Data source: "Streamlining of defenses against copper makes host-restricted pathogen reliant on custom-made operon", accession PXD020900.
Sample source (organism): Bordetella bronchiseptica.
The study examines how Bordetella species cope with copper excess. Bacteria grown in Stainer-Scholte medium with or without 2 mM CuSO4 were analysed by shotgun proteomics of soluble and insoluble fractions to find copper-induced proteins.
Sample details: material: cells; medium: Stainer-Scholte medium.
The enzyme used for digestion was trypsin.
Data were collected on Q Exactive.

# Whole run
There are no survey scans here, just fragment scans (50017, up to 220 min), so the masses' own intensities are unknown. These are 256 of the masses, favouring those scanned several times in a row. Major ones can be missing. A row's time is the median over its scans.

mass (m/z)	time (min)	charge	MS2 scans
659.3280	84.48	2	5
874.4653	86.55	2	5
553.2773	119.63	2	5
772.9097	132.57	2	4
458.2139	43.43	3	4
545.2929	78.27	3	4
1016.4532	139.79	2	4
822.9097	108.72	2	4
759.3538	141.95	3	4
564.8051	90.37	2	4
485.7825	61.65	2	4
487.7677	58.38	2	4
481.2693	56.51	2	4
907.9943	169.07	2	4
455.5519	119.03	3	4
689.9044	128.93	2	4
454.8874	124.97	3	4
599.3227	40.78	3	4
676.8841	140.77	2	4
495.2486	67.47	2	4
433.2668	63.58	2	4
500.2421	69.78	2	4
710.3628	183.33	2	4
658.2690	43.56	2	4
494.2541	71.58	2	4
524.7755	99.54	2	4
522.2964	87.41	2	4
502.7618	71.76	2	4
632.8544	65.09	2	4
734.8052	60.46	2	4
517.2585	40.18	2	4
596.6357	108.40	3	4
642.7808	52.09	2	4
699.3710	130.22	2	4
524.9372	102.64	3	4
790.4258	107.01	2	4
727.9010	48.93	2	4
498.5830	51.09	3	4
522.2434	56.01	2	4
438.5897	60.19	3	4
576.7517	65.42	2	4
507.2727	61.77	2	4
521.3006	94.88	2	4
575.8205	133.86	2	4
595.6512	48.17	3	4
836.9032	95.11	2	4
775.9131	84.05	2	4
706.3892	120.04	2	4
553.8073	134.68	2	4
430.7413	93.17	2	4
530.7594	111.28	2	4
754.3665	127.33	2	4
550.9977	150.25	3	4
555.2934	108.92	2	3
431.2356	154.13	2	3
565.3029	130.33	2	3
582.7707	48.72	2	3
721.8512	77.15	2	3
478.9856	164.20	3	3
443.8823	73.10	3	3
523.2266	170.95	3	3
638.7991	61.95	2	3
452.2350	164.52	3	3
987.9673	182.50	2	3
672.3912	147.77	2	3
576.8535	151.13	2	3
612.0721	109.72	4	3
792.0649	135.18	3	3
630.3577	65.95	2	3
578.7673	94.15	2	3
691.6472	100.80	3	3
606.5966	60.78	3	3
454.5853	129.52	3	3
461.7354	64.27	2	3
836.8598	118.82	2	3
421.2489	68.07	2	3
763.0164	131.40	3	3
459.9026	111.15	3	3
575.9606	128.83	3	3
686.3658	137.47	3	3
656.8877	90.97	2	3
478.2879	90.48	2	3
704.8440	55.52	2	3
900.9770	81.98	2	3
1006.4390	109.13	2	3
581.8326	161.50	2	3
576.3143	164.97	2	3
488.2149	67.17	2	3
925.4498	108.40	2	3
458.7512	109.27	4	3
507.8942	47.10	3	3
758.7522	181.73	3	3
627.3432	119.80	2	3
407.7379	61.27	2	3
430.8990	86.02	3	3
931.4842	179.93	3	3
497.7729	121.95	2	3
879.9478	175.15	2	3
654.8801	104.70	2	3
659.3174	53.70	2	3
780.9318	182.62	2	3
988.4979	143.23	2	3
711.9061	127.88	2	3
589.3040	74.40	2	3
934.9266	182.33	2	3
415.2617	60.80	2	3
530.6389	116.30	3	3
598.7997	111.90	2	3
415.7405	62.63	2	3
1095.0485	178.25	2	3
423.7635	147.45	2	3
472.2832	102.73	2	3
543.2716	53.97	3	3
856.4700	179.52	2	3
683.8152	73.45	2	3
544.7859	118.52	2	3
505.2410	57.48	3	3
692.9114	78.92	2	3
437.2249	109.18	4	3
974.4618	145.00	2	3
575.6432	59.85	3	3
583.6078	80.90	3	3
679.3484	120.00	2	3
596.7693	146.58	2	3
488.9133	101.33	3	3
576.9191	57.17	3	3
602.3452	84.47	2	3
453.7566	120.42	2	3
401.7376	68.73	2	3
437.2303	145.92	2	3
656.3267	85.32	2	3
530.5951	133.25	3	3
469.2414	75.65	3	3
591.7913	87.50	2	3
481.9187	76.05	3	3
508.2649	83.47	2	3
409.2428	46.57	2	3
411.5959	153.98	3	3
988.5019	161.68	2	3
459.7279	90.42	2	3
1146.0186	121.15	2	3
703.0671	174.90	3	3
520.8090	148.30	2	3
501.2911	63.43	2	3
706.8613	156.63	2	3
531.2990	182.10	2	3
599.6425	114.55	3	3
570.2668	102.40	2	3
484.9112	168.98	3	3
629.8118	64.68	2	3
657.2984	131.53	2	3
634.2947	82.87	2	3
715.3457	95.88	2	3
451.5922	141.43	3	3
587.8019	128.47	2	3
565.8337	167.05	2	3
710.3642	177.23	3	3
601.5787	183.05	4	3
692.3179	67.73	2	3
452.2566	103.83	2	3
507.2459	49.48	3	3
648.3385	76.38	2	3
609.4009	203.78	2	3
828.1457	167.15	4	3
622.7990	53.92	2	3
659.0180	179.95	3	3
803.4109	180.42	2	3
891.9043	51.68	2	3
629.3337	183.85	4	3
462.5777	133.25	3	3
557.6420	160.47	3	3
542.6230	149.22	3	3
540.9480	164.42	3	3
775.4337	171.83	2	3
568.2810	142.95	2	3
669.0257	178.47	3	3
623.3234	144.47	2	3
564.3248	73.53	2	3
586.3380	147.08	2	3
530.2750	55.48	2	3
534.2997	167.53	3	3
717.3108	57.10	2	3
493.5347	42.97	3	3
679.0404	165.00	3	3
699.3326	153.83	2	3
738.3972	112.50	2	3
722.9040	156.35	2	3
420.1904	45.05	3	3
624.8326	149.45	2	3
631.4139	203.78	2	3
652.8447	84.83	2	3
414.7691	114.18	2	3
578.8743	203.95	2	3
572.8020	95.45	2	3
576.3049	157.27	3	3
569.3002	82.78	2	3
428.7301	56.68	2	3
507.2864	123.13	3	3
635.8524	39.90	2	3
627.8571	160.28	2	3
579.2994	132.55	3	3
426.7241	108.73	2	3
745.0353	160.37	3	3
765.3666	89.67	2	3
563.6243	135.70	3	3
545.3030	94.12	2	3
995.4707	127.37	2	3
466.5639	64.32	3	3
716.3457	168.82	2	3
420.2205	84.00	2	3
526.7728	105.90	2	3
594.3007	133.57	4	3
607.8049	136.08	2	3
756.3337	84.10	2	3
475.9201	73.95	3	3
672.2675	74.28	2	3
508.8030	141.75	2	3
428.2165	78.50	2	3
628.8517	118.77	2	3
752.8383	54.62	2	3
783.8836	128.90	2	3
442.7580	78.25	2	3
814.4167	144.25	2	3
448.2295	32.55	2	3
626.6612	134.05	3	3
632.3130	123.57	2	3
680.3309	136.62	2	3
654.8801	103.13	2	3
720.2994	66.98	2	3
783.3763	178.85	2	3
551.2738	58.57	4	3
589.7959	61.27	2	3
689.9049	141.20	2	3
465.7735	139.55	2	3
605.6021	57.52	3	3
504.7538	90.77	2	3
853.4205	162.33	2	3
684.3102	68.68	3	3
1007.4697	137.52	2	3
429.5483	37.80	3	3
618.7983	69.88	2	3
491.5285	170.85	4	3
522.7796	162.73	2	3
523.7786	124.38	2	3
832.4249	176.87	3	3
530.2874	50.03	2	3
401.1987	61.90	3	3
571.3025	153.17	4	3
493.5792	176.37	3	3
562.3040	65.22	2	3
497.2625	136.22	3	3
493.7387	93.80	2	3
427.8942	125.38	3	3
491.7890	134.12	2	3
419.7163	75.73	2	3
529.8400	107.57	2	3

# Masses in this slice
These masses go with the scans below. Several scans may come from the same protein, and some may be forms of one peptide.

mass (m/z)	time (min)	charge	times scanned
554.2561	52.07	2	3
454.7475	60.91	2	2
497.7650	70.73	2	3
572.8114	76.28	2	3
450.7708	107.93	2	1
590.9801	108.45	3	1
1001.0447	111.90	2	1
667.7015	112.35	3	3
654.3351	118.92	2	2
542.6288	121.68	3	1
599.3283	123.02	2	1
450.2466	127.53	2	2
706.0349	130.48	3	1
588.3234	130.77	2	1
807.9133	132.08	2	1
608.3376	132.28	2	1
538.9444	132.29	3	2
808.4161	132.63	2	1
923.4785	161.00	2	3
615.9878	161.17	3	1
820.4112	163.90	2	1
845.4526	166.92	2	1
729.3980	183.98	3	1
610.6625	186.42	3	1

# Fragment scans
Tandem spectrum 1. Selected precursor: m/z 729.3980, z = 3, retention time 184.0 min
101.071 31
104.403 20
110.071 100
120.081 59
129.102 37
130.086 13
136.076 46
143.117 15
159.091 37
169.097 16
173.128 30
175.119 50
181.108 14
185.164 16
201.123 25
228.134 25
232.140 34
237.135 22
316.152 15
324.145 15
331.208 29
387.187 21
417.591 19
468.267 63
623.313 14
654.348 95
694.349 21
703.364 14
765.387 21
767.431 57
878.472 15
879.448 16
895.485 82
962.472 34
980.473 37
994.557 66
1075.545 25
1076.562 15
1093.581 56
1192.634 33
Ions assigned: 101.071 immonium Q; 110.071 immonium H; 159.091 immonium W; 173.128 a2+; 175.119 y1+; 201.123 b2+; 228.134 internal-VQ; 232.140 y2+; 237.135 internal-VH; 316.152 b3+; 324.145 internal-WH; 331.208 y3+; 387.187 b4+; 468.267 y4+; 623.313 b6+; 654.348 y5+; 694.349 b7+; 765.387 b8+; 767.431 y6+; 895.485 y7+; 962.472 b11-H2O+; 980.473 b11+; 994.557 y8+; 1075.545 b12-H2O+; 1192.634 b13+
First choice: VTDAVHAAGGTIVVQLWHVGR - confident

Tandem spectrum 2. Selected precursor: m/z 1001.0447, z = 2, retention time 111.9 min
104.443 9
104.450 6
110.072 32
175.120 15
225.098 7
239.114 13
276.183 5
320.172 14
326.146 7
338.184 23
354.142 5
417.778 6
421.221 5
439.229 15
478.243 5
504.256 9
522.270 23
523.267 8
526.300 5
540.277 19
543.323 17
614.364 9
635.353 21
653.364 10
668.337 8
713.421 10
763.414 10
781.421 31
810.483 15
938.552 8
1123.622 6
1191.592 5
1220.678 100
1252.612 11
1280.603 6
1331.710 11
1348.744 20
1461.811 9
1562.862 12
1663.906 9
Ions assigned: 110.072 immonium H; 175.120 y1+; 225.098 internal-SH; 239.114 internal-HT; 320.172 b3-H2O+; 326.146 internal-SHT; 338.184 b3+; 421.221 b4-H2O+; 439.229 b4+; 522.270 b5-H2O+; 523.267 b10-H2O++; 526.300 y5-NH3+; 540.277 b5+; 543.323 y5+; 614.364 y6+; 635.353 b6-H2O+; 653.364 b6+; 713.421 y7+; 763.414 b7-H2O+; 781.421 b7+; 810.483 y8+; 938.552 y10+; 1123.622 y12+; 1191.592 b12+; 1220.678 y13+; 1331.710 y14-NH3+; 1348.744 y14+; 1461.811 y15+; 1562.862 y16+; 1663.906 y17+
First choice: ISHTTLQPGQGAPVAPSAIR - confident

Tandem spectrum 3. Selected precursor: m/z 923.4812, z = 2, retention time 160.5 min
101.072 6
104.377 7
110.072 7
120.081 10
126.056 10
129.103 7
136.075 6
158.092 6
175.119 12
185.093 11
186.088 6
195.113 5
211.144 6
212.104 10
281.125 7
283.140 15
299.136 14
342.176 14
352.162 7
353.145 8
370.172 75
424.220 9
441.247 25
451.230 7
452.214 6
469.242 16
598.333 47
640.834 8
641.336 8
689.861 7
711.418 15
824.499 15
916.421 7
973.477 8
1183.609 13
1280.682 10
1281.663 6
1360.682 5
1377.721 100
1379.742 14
Ions assigned: 101.072 immonium Q; 136.075 immonium Y; 158.092 y1-NH3+; 175.119 y1+; 185.093 b2+; 186.088 internal-NA; 195.113 internal-PP; 211.144 internal-PL; 212.104 internal-PN; 281.125 b3-H2O+; 283.140 internal-PNA; 299.136 b3+; 342.176 a4+; 352.162 b4-H2O+; 353.145 b4-NH3+; 370.172 b4+; 441.247 a5+; 451.230 b5-H2O+; 452.214 b5-NH3+; 469.242 b5+; 640.834 y11++; 641.336 y11++ iso1; 973.477 y8+; 1183.609 y10+; 1360.682 y12-NH3+; 1377.721 y12+
First choice: SPNAVPPPLTATYYAQR - confident

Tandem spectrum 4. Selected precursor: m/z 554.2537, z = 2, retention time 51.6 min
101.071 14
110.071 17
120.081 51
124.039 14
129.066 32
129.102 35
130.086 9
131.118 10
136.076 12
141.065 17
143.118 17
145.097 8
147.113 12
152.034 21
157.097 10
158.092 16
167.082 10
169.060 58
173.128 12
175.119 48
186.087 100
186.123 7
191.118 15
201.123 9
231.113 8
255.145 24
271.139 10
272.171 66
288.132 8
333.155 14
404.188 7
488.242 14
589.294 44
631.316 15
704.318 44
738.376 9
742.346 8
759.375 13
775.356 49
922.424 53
Ions assigned: 101.071 immonium Q; 120.081 immonium F; 158.092 a2+; 169.060 b2-NH3+; 175.119 y1+; 186.087 b2+; 255.145 y2-NH3+; 272.171 y2+; 333.155 b3+; 404.188 b4+; 488.242 y4+; 589.294 y5+; 704.318 y6+; 775.356 y7+; 922.424 y8+
First choice: GQFADTSEPR - fairly confident

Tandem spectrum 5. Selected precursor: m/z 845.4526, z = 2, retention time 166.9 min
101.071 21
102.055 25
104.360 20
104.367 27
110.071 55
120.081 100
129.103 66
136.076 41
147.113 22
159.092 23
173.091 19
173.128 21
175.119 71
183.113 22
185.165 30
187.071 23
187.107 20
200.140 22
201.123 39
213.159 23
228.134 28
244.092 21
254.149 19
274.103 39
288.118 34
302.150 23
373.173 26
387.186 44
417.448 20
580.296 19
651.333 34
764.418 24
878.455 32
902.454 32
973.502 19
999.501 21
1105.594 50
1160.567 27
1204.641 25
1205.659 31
Ions assigned: 129.103 y1-H2O+; 147.113 y1+; 173.128 a2+; 183.113 b2-H2O+; 201.123 b2+; 254.149 b3-H2O+; 274.103 internal-SAD; 373.173 internal-SADV; 387.186 b4+; 580.296 y6+; 651.333 y7+; 764.418 y8+; 878.455 y9+; 1105.594 y11+; 1204.641 y12+
First choice: LSADVVNLNIAASSTSK - confident

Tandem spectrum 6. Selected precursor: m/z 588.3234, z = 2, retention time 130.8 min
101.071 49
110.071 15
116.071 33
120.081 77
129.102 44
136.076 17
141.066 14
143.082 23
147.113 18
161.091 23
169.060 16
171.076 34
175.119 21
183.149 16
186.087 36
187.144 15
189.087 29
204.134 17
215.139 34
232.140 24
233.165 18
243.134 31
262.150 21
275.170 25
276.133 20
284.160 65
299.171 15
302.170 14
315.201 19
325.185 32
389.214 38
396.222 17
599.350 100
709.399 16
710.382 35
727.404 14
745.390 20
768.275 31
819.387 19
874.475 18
Ions assigned: 101.071 immonium Q; 120.081 immonium F; 129.102 y1-H2O+; 147.113 y1+; 161.091 a2+; 171.076 b2-H2O+; 186.087 internal-NA; 187.144 internal-TL-CO; 189.087 b2+; 204.134 y2+; 215.139 internal-TL; 275.170 y3+; 276.133 internal-FQ; 284.160 b3-H2O+; 299.171 internal-LNA; 302.170 b3+; 325.185 internal-PLN; 389.214 y4+; 396.222 internal-PLNA; 599.350 y6+; 710.382 y7-NH3+; 727.404 y7+; 874.475 y8+
First choice: STLFQPLNAGK - confident

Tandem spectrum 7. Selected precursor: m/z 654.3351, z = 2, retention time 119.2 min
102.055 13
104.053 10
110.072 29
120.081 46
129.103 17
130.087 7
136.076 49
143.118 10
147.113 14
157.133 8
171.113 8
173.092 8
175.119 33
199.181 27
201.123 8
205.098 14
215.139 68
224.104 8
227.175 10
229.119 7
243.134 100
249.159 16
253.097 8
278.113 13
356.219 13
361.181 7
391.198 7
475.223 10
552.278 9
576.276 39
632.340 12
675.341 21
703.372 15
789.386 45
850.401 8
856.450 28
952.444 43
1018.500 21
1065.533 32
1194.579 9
Ions assigned: 102.055 immonium E; 136.076 immonium Y; 175.119 y1+; 201.123 internal-VT; 215.139 a2+; 243.134 b2+; 278.113 internal-YN; 356.219 b3+; 361.181 y3+; 391.198 internal-LYN; 475.223 y4+; 576.276 y5+; 675.341 y6+; 789.386 y7+; 952.444 y8+; 1065.533 y9+; 1194.579 y10+
First choice: IELYNVTNGER - confident

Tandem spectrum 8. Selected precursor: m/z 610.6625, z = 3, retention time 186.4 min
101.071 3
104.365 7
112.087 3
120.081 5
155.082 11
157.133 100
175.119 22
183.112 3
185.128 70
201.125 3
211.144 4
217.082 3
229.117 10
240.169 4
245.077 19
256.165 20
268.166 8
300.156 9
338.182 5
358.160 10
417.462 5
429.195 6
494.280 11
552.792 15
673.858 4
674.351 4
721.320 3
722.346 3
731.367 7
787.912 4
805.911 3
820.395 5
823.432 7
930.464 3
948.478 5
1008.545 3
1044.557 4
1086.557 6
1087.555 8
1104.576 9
Ions assigned: 112.087 immonium R-NH3; 155.082 internal-PG; 157.133 a2+; 175.119 y1+; 185.128 b2+; 201.125 internal-LD-CO; 211.144 internal-LP; 217.082 internal-DE-CO; 229.117 internal-LD; 245.077 internal-DE; 256.165 b3+; 268.166 internal-LPG; 300.156 internal-ALD; 358.160 internal-LDE; 429.195 internal-ALDE; 494.280 y3+; 552.792 y9++; 673.858 y11++; 721.320 y5-NH3+; 731.367 y12++; 787.912 y13++; 820.395 y6-NH3+; 823.432 y14++; 1086.557 y9-H2O+; 1087.555 y9-NH3+; 1104.576 y9+
First choice: ALALDELPGIVEDYRR - fairly confident

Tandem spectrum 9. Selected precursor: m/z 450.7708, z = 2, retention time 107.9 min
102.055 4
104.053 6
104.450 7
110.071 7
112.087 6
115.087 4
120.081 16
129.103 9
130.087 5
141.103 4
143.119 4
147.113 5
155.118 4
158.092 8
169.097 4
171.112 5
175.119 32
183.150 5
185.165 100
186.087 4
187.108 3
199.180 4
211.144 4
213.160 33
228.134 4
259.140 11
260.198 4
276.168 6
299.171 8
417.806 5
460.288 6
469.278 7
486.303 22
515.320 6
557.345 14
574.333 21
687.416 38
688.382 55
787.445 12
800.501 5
Ions assigned: 104.053 immonium M; 112.087 immonium R-NH3; 141.103 internal-AP-CO; 158.092 y1-NH3+; 169.097 internal-AP; 175.119 y1+; 183.150 internal-PL-CO; 185.165 a2+; 211.144 internal-PL; 213.160 b2+; 259.140 y2-NH3+; 276.168 y2+; 469.278 y4-NH3+; 486.303 y4+; 557.345 y5+; 688.382 y6+; 787.445 y7+
First choice: IVMAPLTR - confident
Another precursor seems to contribute: VIINALTR, 2+, precursor 450.29. Ions: 460.288 y4+; 574.333 y5+; 687.416 y6+; 800.501 y7+

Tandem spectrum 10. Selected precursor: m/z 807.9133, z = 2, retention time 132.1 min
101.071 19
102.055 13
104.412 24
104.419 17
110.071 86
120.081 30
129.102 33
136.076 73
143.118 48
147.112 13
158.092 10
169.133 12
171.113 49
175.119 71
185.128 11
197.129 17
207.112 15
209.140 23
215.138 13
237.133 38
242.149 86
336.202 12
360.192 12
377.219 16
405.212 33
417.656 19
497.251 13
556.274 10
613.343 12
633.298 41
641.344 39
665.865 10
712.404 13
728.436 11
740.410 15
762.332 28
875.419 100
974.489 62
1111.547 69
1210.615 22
Ions assigned: 102.055 immonium E; 110.071 immonium H; 136.076 immonium Y; 143.118 a2+; 158.092 y1-NH3+; 171.113 b2+; 175.119 y1+; 185.128 internal-LA; 209.140 internal-VH-CO; 237.133 internal-VH; 242.149 b3+; 336.202 internal-VHV; 377.219 a4+; 405.212 b4+; 556.274 y11++; 613.343 a6+; 633.298 y7+; 641.344 b6+; 740.410 b7+; 762.332 y8+; 875.419 y9+; 974.489 y10+; 1111.547 y11+; 1210.615 y12+
First choice: GLAYVHVIEGATGGDR - confident

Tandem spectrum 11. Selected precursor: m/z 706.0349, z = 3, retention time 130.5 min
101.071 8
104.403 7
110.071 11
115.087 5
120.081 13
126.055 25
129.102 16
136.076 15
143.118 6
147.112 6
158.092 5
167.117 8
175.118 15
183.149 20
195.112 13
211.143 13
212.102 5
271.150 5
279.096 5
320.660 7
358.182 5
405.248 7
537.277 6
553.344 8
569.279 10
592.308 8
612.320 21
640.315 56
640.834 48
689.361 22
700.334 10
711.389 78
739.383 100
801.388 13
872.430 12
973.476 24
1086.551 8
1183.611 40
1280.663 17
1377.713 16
Relative to scan 3, the neutral mass is about 270.14 Da heavier. The peaks in common include scan 3's y1+, y8+, y10+, y11++ and y12+. Moved by the same mass: scan 3's b3+ to 569.279 (b5+ here), b4+ to 640.315 (b6+ here), b5+ to 739.383 (b7+ here).
Ions assigned: 101.071 immonium Q; 136.076 immonium Y; 158.092 y1-NH3+; 167.117 internal-PP-CO; 175.118 y1+; 183.149 internal-PL-CO; 195.112 internal-PP; 211.143 internal-PL; 212.102 internal-PN; 271.150 b2+; 320.660 b6++; 358.182 b3+; 405.248 internal-PPPL; 537.277 y4+; 569.279 b5+; 592.308 y10++; 612.320 a6+; 640.315 b6+; 640.834 y11++; 689.361 y12++; 700.334 y5+; 711.389 a7+; 739.383 b7+; 801.388 y6+; 872.430 y7+; 973.476 y8+; 1086.551 y9+; 1183.611 y10+; 1280.663 y11+; 1377.713 y12+
First choice: NRSPNAVPPPLTATYYAQR - confident

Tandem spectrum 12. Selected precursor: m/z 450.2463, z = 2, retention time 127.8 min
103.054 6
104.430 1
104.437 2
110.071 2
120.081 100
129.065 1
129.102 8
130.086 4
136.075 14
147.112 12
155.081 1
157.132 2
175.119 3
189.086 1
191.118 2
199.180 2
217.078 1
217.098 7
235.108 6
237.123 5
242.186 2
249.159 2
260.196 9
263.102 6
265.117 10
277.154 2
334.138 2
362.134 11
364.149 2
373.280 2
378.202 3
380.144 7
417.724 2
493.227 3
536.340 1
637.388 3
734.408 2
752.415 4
Ions assigned: 120.081 immonium F; 129.102 y1-H2O+; 130.086 y1-NH3+; 136.075 immonium Y; 147.112 y1+; 235.108 a2+; 237.123 internal-TY-CO; 242.186 y2-H2O+; 249.159 internal-YI-CO; 260.196 y2+; 263.102 b2+; 265.117 internal-TY; 277.154 internal-YI; 362.134 internal-DTY-H2O; 364.149 b3+; 373.280 y3+; 378.202 internal-TYI; 380.144 internal-DTY; 493.227 internal-DTYI; 536.340 y4+; 637.388 y5+; 734.408 y6-H2O+; 752.415 y6+
First choice: FDTYIIK - confident

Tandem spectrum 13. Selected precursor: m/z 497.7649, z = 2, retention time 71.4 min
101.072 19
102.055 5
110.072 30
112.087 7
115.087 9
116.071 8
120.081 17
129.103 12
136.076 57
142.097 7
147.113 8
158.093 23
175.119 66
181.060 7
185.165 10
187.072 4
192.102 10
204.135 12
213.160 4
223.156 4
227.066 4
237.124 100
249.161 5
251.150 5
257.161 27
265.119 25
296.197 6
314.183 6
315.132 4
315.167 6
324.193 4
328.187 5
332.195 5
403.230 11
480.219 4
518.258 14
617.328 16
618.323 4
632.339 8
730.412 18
Ions assigned: 101.072 immonium Q; 129.103 y1-H2O+; 136.076 immonium Y; 147.113 y1+; 185.165 internal-LV-CO; 187.072 internal-DA; 204.135 y2+; 213.160 internal-LV; 237.124 a2+; 265.119 b2+; 314.183 y3-H2O+; 315.132 internal-DAQ; 315.167 y3-NH3+; 328.187 internal-LVD; 332.195 y3+; 403.230 y4+; 518.258 y5+; 617.328 y6+; 730.412 y7+
First choice: TYLVDAQGK - confident

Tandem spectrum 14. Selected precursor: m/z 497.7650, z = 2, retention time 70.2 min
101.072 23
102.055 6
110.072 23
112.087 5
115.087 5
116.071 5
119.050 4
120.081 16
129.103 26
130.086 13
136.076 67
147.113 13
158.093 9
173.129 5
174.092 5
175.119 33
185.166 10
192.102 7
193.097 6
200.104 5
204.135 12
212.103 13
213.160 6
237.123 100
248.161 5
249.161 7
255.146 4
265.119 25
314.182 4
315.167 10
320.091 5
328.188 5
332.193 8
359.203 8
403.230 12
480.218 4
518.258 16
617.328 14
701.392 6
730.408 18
The same precursor as scan 13. Shared peaks include that scan's b2+, y1+, y2+, y3+, y4+, y5+, y6+ and y7+.
Ions assigned: 101.072 immonium Q; 129.103 y1-H2O+; 130.086 y1-NH3+; 136.076 immonium Y; 147.113 y1+; 185.166 internal-LV-CO; 200.104 internal-AQ; 204.135 y2+; 213.160 internal-LV; 237.123 a2+; 265.119 b2+; 314.182 y3-H2O+; 315.167 y3-NH3+; 328.188 internal-LVD; 332.193 y3+; 403.230 y4+; 518.258 y5+; 617.328 y6+; 730.408 y7+
First choice: TYLVDAQGK - confident

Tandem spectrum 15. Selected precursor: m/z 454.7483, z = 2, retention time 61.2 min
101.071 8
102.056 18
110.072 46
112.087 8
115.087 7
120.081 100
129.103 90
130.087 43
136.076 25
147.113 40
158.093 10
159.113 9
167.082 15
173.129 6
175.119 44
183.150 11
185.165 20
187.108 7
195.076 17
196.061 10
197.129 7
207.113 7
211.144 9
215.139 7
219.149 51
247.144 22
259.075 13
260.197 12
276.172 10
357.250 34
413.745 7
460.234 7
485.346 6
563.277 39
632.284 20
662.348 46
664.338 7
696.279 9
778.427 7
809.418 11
Ions assigned: 102.056 a1+; 120.081 immonium F; 129.103 y1-H2O+; 130.087 y1-NH3+; 147.113 y1+; 259.075 b2-H2O+; 260.197 y2+; 357.250 y3+; 485.346 y4+; 632.284 b5-NH3+
First choice: EM(ox)FKPLK - leaning

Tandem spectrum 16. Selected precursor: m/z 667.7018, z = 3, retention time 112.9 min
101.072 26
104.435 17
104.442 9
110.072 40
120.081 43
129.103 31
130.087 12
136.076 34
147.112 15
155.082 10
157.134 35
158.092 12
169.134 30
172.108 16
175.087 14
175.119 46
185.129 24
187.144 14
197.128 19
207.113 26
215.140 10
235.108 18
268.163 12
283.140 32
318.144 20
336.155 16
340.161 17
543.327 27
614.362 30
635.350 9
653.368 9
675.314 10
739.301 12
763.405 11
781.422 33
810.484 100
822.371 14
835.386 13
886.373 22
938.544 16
The same neutral mass as scan 2, in a different charge state. The peaks in common include scan 2's b6+, b7+, y1+, y5+, y6+, y8+ and y10+.
Ions assigned: 101.072 immonium Q; 110.072 immonium H; 158.092 y1-NH3+; 175.119 y1+; 283.140 internal-QPG; 340.161 internal-HTT; 543.327 y5+; 614.362 y6+; 635.350 b6-H2O+; 653.368 b6+; 763.405 b7-H2O+; 781.422 b7+; 810.484 y8+; 938.544 y10+
First choice: ISHTTLQPGQGAPVAPSAIR - fairly confident

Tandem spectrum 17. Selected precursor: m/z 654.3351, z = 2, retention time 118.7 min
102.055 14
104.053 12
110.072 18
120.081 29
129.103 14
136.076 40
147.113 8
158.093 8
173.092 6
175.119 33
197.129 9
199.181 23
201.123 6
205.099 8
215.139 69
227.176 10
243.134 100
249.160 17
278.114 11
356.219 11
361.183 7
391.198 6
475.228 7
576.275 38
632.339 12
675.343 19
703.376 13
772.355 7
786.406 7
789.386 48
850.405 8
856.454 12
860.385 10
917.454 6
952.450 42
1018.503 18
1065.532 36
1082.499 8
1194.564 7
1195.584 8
The same precursor as scan 7. The peaks in common include that scan's y1+, y3+, y4+, y5+, y6+, y7+, y8+ and y9+.
Ions assigned: 102.055 immonium E; 136.076 immonium Y; 158.093 y1-NH3+; 175.119 y1+; 201.123 internal-VT; 215.139 a2+; 243.134 b2+; 278.114 internal-YN; 356.219 b3+; 361.183 y3+; 391.198 internal-LYN; 475.228 y4+; 576.275 y5+; 675.343 y6+; 772.355 y7-NH3+; 789.386 y7+; 952.450 y8+; 1065.532 y9+
First choice: IELYNVTNGER - confident
Another precursor seems to contribute: IITMM(ox)AGAESIR, 2+, precursor 654.84. Ions: 227.176 b2+; 632.339 y6+; 703.376 y7+; 850.405 y8+; 1082.499 y10+; 1195.584 y11+

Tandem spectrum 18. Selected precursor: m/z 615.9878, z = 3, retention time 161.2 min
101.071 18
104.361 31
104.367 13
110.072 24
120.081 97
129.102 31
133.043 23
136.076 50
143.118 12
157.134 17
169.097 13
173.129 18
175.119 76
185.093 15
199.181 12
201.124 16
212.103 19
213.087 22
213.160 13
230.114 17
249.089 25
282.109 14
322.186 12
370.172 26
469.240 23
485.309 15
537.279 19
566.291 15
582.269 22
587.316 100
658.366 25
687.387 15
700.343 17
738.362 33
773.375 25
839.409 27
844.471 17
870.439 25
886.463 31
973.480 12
The same neutral mass as scan 3, at another charge. The peaks in common include that scan's b2+, b4+, b5+, y1+ and y8+.
Ions assigned: 101.071 immonium Q; 136.076 immonium Y; 175.119 y1+; 185.093 b2+; 282.109 b3-NH3+; 370.172 b4+; 469.240 b5+; 537.279 y4+; 566.291 b6+; 700.343 y5+; 973.480 y8+
First choice: SPNAVPPPLTATYYAQR - confident
Another precursor seems to contribute: KLTAAFQTVLADPEVSR, 3+, precursor 616.01. Ions: 485.309 b5+; 587.316 y5+; 773.375 y7+; 886.463 y8+

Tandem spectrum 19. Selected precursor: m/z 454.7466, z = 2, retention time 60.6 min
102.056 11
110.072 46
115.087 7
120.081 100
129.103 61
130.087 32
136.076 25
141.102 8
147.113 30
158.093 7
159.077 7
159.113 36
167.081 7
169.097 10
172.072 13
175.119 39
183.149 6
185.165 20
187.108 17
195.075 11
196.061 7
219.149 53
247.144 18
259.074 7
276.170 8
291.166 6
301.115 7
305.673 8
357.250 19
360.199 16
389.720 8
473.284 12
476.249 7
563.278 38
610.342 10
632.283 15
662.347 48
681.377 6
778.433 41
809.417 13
Ions assigned: 102.056 immonium E; 120.081 immonium F; 158.093 y1-NH3+; 175.119 y1+; 219.149 a2+; 247.144 b2+; 476.249 y4+; 563.278 y5+; 662.347 y6+; 809.417 y7+
First choice: VFVSATER - fairly confident
Another precursor seems to contribute: VSVNGEPAHIGQR, 3+, precursor 455.24. Ions: 187.108 b2+; 360.199 y3+; 473.284 y4+; 610.342 y5+; 681.377 y6+; 778.433 y7+

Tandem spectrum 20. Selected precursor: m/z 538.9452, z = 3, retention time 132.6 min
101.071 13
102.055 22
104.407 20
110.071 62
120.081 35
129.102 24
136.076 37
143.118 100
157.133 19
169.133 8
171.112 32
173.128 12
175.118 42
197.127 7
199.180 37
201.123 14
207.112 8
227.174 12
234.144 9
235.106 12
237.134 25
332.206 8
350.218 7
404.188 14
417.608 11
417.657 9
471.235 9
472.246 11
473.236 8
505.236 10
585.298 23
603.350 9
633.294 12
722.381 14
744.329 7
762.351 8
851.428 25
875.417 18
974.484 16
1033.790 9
Same neutral mass as scan 10, in a different charge state and at about the same time. The peaks in common include scan 10's b2+, y1+, y7+, y9+ and y10+.
Ions assigned: 102.055 immonium E; 110.071 immonium H; 136.076 immonium Y; 143.118 a2+; 171.112 b2+; 175.118 y1+; 207.112 internal-AY-CO; 235.106 internal-AY; 237.134 internal-VH; 350.218 internal-HVI; 404.188 y4+; 471.235 internal-AYVH; 505.236 y5+; 633.294 y7+; 744.329 y8-H2O+; 875.417 y9+; 974.484 y10+
First choice: GLAYVHVIEGATGGDR - confident

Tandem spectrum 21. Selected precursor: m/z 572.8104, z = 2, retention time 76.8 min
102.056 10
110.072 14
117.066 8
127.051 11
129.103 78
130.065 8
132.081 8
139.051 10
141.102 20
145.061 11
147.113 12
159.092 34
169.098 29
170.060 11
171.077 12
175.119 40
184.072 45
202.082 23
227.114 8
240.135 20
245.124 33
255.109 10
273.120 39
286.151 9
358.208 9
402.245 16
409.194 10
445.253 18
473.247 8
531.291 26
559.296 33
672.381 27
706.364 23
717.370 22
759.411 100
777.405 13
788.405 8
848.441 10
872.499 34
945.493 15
Ions assigned: 117.066 a2+; 127.051 b2-H2O+; 145.061 b2+; 175.119 y1+; 184.072 b3-H2O+; 202.082 b3+; 245.124 a4+; 255.109 b4-H2O+; 273.120 b4+; 445.253 y5+; 559.296 y6+; 672.381 y7+; 759.411 y8+; 872.499 y9+
First choice: GSGAISLNGAAAR - fairly confident
Another precursor seems to contribute: KAPAAPSIMMK, 2+, precursor 572.81. Ions: 147.113 y1+; 409.194 y3+; 706.364 y6+; 777.405 y7+; 848.441 y8+; 945.493 y9+

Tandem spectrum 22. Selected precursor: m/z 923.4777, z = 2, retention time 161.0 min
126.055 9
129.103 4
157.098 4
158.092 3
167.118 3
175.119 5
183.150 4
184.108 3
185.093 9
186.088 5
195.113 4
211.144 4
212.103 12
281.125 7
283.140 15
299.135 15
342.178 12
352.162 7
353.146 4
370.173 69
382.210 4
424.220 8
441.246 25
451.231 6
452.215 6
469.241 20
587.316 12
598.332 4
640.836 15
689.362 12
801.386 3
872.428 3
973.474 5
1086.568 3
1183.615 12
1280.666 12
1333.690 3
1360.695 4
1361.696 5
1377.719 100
Same neutral mass as scan 18, at another charge and at about the same time. Recurring here: that scan's b2+, b4+, b5+, y1+ and y8+.
Ions assigned: 157.098 a2+; 158.092 y1-NH3+; 167.118 internal-PP-CO; 175.119 y1+; 183.150 internal-PL-CO; 184.108 internal-PN-CO; 185.093 b2+; 186.088 internal-NA; 195.113 internal-PP; 211.144 internal-PL; 212.103 internal-PN; 281.125 b3-H2O+; 283.140 internal-PNA; 299.135 b3+; 342.178 a4+; 352.162 b4-H2O+; 353.146 b4-NH3+; 370.173 b4+; 382.210 internal-PNAV; 441.246 a5+; 451.231 b5-H2O+; 452.215 b5-NH3+; 469.241 b5+; 640.836 y11++; 689.362 y12++; 801.386 y6+; 872.428 y7+; 973.474 y8+; 1086.568 y9+; 1183.615 y10+; 1280.666 y11+; 1360.695 y12-NH3+; 1361.696 y12-NH3+ iso1; 1377.719 y12+
First choice: SPNAVPPPLTATYYAQR - confident

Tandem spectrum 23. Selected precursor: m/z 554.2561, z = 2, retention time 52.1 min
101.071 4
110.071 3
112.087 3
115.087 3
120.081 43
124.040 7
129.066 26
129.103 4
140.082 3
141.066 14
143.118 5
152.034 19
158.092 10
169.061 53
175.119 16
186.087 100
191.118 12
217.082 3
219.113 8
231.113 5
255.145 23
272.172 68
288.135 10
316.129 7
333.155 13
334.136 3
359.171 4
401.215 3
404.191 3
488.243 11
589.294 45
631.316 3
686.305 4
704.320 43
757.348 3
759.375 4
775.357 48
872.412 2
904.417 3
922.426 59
Same precursor as scan 4. Recurring here: scan 4's b4+, y1+, y2+, y4+, y5+, y6+, y7+ and y8+.
Ions assigned: 101.071 immonium Q; 112.087 immonium R-NH3; 120.081 immonium F; 158.092 a2+; 169.061 b2-NH3+; 175.119 y1+; 186.087 b2+; 191.118 internal-FA-CO; 217.082 internal-DT; 219.113 internal-FA; 255.145 y2-NH3+; 272.172 y2+; 316.129 b3-NH3+; 333.155 b3+; 401.215 y3+; 404.191 b4+; 488.243 y4+; 589.294 y5+; 686.305 y6-H2O+; 704.320 y6+; 757.348 y7-H2O+; 775.357 y7+; 904.417 y8-H2O+; 922.426 y8+
First choice: GQFADTSEPR - confident

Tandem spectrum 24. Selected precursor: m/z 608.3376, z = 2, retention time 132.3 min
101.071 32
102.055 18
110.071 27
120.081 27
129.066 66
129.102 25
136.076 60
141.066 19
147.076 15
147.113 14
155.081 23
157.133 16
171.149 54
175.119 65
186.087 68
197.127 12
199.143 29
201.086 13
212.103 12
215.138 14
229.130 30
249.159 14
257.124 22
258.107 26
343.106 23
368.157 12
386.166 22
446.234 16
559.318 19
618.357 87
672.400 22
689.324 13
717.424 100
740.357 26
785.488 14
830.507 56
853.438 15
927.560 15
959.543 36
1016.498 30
Ions assigned: 101.071 a2+; 102.055 immonium E; 129.066 b2+; 175.119 y1+; 186.087 b3+; 197.127 internal-TL-H2O; 201.086 internal-AE; 215.138 internal-TL; 229.130 y2-NH3+; 257.124 b4+; 258.107 internal-GAE; 368.157 b5-H2O+; 386.166 b5+; 618.357 y6+; 717.424 y7+; 830.507 y8+; 959.543 y9+
First choice: GAGAEIVGTLTAR - confident

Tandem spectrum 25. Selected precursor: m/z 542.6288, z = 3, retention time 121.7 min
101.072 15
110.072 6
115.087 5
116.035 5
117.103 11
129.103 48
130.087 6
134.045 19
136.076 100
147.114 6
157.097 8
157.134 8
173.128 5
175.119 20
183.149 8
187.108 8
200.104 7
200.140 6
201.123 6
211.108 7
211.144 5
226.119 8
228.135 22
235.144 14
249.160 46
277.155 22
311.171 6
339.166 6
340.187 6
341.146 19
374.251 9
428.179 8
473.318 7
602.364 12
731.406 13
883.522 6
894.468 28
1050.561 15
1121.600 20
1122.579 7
Ions assigned: -
First choice: no peptide assigned
Several fragments fit a peptide of similar m/z: IYVQAGVYEEVAKR, 3+, precursor 542.29. Ions: 175.119 y1+; 277.155 b2+; 374.251 y3+; 473.318 y4+; 602.364 y5+; 731.406 b7+; 894.468 b8+; 1050.561 y9+; 1121.600 y10+

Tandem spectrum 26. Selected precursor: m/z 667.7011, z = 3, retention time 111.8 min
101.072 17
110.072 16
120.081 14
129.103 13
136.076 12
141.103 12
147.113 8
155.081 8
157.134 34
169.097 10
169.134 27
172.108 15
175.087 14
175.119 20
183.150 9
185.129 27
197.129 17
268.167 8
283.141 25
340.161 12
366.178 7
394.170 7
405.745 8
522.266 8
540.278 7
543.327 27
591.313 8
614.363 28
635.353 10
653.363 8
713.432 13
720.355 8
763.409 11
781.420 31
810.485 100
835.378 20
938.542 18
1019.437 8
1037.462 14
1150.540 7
Same precursor as scan 16. The peaks in common include that scan's b6+, b7+, y1+, y5+, y6+, y8+ and y10+.
Ions assigned: 101.072 immonium Q; 110.072 immonium H; 141.103 internal-AP-CO; 155.081 internal-PG; 157.134 internal-AI-CO; 169.097 internal-AP; 169.134 internal-PV-CO; 175.119 y1+; 185.129 internal-AI; 197.129 internal-PV; 268.167 internal-APV; 283.141 internal-QPG; 340.161 internal-HTT; 405.745 y8++; 522.266 b5-H2O+; 540.278 b5+; 543.327 y5+; 614.363 y6+; 635.353 b6-H2O+; 653.363 b6+; 713.432 y7+; 763.409 b7-H2O+; 781.420 b7+; 810.485 y8+; 938.542 y10+
First choice: ISHTTLQPGQGAPVAPSAIR - fairly confident

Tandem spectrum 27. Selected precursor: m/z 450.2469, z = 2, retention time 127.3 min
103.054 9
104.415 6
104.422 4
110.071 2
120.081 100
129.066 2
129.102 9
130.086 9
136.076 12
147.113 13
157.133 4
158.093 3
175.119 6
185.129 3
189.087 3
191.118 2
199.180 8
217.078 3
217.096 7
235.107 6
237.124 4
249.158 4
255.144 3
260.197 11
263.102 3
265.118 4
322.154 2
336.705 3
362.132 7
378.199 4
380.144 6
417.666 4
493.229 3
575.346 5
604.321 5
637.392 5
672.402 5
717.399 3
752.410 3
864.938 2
The same precursor as scan 12. The peaks in common include scan 12's b2+, y1+, y2+, y5+ and y6+.
Ions assigned: 120.081 immonium F; 129.102 y1-H2O+; 130.086 y1-NH3+; 136.076 immonium Y; 147.113 y1+; 235.107 a2+; 237.124 internal-TY-CO; 260.197 y2+; 263.102 b2+; 265.118 internal-TY; 362.132 internal-DTY-H2O; 378.199 internal-TYI; 380.144 internal-DTY; 493.229 internal-DTYI; 637.392 y5+; 752.410 y6+
First choice: FDTYIIK - confident

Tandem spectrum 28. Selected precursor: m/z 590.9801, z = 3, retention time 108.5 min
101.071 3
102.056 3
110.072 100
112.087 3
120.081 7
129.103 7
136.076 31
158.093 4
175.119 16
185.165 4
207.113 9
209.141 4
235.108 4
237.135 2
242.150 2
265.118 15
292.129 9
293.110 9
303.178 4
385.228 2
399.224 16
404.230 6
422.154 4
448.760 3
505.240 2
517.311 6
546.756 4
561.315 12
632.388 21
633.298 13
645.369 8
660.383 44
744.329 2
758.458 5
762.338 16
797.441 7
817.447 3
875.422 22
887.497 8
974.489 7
Against scan 20, this peptide measures about 156.10 Da heavier. The peaks in common include that scan's y1+, y5+, y7+, y9+ and y10+.
Ions assigned: 102.056 immonium E; 110.072 immonium H; 112.087 immonium R-NH3; 136.076 immonium Y; 158.093 y1-NH3+; 175.119 y1+; 207.113 internal-AY-CO; 209.141 internal-VH-CO; 235.108 internal-AY; 237.135 internal-VH; 242.150 internal-GLA; 399.224 b7++; 448.760 b8++; 505.240 y5+; 561.315 b5+; 632.388 a6+; 633.298 y7+; 660.383 b6+; 744.329 y8-H2O+; 762.338 y8+; 797.441 b7+; 875.422 y9+; 974.489 y10+
First choice: RGLAYVHVIEGATGGDR - confident

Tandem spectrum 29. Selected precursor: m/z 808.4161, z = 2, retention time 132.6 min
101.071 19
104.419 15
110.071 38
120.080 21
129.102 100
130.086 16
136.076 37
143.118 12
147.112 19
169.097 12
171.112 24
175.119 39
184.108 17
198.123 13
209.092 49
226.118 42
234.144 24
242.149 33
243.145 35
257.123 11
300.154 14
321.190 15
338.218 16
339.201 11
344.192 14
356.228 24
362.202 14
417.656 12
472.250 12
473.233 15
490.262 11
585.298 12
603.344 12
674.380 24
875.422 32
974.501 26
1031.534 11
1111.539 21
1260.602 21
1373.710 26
Ions assigned: 110.071 immonium H; 136.076 immonium Y; 143.118 a2+; 171.112 b2+; 175.119 y1+; 242.149 b3+; 300.154 internal-IEG; 875.422 y9+; 974.501 y10+; 1111.539 y11+
First choice: GLAYVHVIEGATGGDR via the M+1 peak - leaning

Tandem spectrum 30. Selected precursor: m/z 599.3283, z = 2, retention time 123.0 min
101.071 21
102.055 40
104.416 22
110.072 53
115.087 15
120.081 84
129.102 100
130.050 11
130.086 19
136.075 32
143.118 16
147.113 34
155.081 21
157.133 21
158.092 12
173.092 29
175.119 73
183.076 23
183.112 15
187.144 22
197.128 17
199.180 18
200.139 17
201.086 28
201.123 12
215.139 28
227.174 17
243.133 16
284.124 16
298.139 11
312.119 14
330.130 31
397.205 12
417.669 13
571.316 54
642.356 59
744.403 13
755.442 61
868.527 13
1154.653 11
Ions assigned: 102.055 a1+; 158.092 y1-NH3+; 173.092 a2+; 175.119 y1+; 183.076 b2-H2O+; 201.086 b2+; 298.139 internal-APE; 312.119 b3-H2O+; 330.130 b3+; 397.205 internal-APEV; 571.316 y5+; 642.356 y6+; 755.442 y7+; 868.527 y8+
First choice: EAEILAPEVAR - confident

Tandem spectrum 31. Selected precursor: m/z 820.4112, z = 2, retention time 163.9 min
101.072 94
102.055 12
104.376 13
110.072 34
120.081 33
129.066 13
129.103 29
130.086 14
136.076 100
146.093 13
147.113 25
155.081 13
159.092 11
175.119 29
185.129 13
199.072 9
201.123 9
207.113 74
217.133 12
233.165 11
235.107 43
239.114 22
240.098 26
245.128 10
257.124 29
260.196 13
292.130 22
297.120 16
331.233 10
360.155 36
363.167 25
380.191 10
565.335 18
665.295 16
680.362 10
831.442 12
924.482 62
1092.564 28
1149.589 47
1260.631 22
Ions assigned: 101.072 immonium Q; 120.081 immonium F; 129.103 y1-H2O+; 130.086 y1-NH3+; 136.076 immonium Y; 147.113 y1+; 155.081 internal-GP; 185.129 internal-AL; 207.113 a2+; 217.133 internal-PF-CO; 235.107 b2+; 245.128 internal-PF; 257.124 internal-QQ; 260.196 y2+; 292.130 internal-YQ; 331.233 y3+; 360.155 internal-PFD; 363.167 b3+; 565.335 y5+; 665.295 internal-PFDYAA; 680.362 y6+; 924.482 y8+; 1092.564 y10+; 1149.589 y11+; 1260.631 y12-NH3+
First choice: AYQQGPAPFDYAALK - confident

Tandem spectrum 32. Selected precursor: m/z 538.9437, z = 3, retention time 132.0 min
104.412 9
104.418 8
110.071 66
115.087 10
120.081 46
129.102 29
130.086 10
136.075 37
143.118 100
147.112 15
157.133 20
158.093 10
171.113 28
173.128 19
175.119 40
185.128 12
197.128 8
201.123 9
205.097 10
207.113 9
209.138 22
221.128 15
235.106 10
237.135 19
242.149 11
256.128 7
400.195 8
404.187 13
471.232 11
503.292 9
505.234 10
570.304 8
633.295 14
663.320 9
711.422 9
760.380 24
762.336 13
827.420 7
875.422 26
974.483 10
The same neutral mass as scan 10, in a different charge state and at about the same time. The peaks in common include that scan's b2+, b3+, y1+, y7+, y8+, y9+ and y10+.
Ions assigned: 110.071 immonium H; 136.075 immonium Y; 143.118 a2+; 157.133 internal-LA-CO; 158.093 y1-NH3+; 171.113 b2+; 175.119 y1+; 185.128 internal-LA; 207.113 internal-AY-CO; 209.138 internal-VH-CO; 235.106 internal-AY; 237.135 internal-VH; 242.149 b3+; 400.195 internal-YVH; 404.187 y4+; 471.232 internal-AYVH; 505.234 y5+; 633.295 y7+; 762.336 y8+; 875.422 y9+; 974.483 y10+
First choice: GLAYVHVIEGATGGDR - confident

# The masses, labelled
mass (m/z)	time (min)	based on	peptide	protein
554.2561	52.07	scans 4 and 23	GQFADTSEPR	Oxidoreductase, FAD/FMN dependent (A0ABR4R986)
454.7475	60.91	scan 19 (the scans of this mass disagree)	VFVSATER	hflX
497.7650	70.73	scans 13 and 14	TYLVDAQGK	Oxidoreductase, FAD/FMN dependent (A0ABR4R986)
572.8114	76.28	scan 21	GSGAISLNGAAAR	panD
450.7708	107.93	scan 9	IVMAPLTR	Oxidoreductase, FAD/FMN dependent (A0ABR4R986)
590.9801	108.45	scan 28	RGLAYVHVIEGATGGDR	Oxidoreductase, FAD/FMN dependent (A0ABR4R986)
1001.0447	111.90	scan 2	ISHTTLQPGQGAPVAPSAIR	Oxidoreductase, FAD/FMN dependent (A0ABR4R986)
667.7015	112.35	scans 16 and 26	ISHTTLQPGQGAPVAPSAIR	Oxidoreductase, FAD/FMN dependent (A0ABR4R986)
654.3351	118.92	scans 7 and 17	IELYNVTNGER	panD
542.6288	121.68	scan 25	no label	-
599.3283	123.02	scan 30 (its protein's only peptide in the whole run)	EAEILAPEVAR	LysR substrate-binding domain protein (A0ABR4RB30) (rests on one peptide)
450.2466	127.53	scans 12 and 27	FDTYIIK	panD
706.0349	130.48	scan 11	NRSPNAVPPPLTATYYAQR	Oxidoreductase, FAD/FMN dependent (A0ABR4R986)
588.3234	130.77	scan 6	STLFQPLNAGK	Oxidoreductase, FAD/FMN dependent (A0ABR4R986)
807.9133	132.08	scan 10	GLAYVHVIEGATGGDR	Oxidoreductase, FAD/FMN dependent (A0ABR4R986)
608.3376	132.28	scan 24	GAGAEIVGTLTAR	hflX
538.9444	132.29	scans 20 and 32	GLAYVHVIEGATGGDR	Oxidoreductase, FAD/FMN dependent (A0ABR4R986)
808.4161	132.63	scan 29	GLAYVHVIEGATGGDR via the M+1 peak (uncertain)	Oxidoreductase, FAD/FMN dependent (A0ABR4R986), if the peptide is right
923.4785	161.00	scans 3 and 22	SPNAVPPPLTATYYAQR	Oxidoreductase, FAD/FMN dependent (A0ABR4R986)
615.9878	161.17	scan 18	SPNAVPPPLTATYYAQR	Oxidoreductase, FAD/FMN dependent (A0ABR4R986)
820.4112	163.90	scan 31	AYQQGPAPFDYAALK	Oxidoreductase, FAD/FMN dependent (A0ABR4R986)
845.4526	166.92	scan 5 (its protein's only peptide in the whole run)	LSADVVNLNIAASSTSK	pyrB (rests on one peptide)
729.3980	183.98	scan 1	VTDAVHAAGGTIVVQLWHVGR	Oxidoreductase, FAD/FMN dependent (A0ABR4R986)
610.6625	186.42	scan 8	ALALDELPGIVEDYRR	Oxidoreductase, FAD/FMN dependent (A0ABR4R986)

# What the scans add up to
- Scans 1, 2, 3, 4, 6, 8, 9, 10, 11, 13, 14, 16, 18, 20, 22, 23, 26, 28, 31 and 32: 12 peptides of Oxidoreductase, FAD/FMN dependent (L490_1540, A0ABR4R986). These scans cover residues 2-12, 19-45, 83-123, 128-162 and 259-290 of its 370 residues. Scan 29 may belong here too.
- Scans 7, 12, 17, 21 and 27: 3 peptides of Aspartate 1-decarboxylase (panD, Q7WHJ6). These scans cover residues 44-61 and 65-77 of its 122 residues.
- Scans 19 and 24: 2 peptides of GTPase HflX (hflX, A0ABR4RC25). These scans cover residues 28-40 and 331-338 of its 368 residues.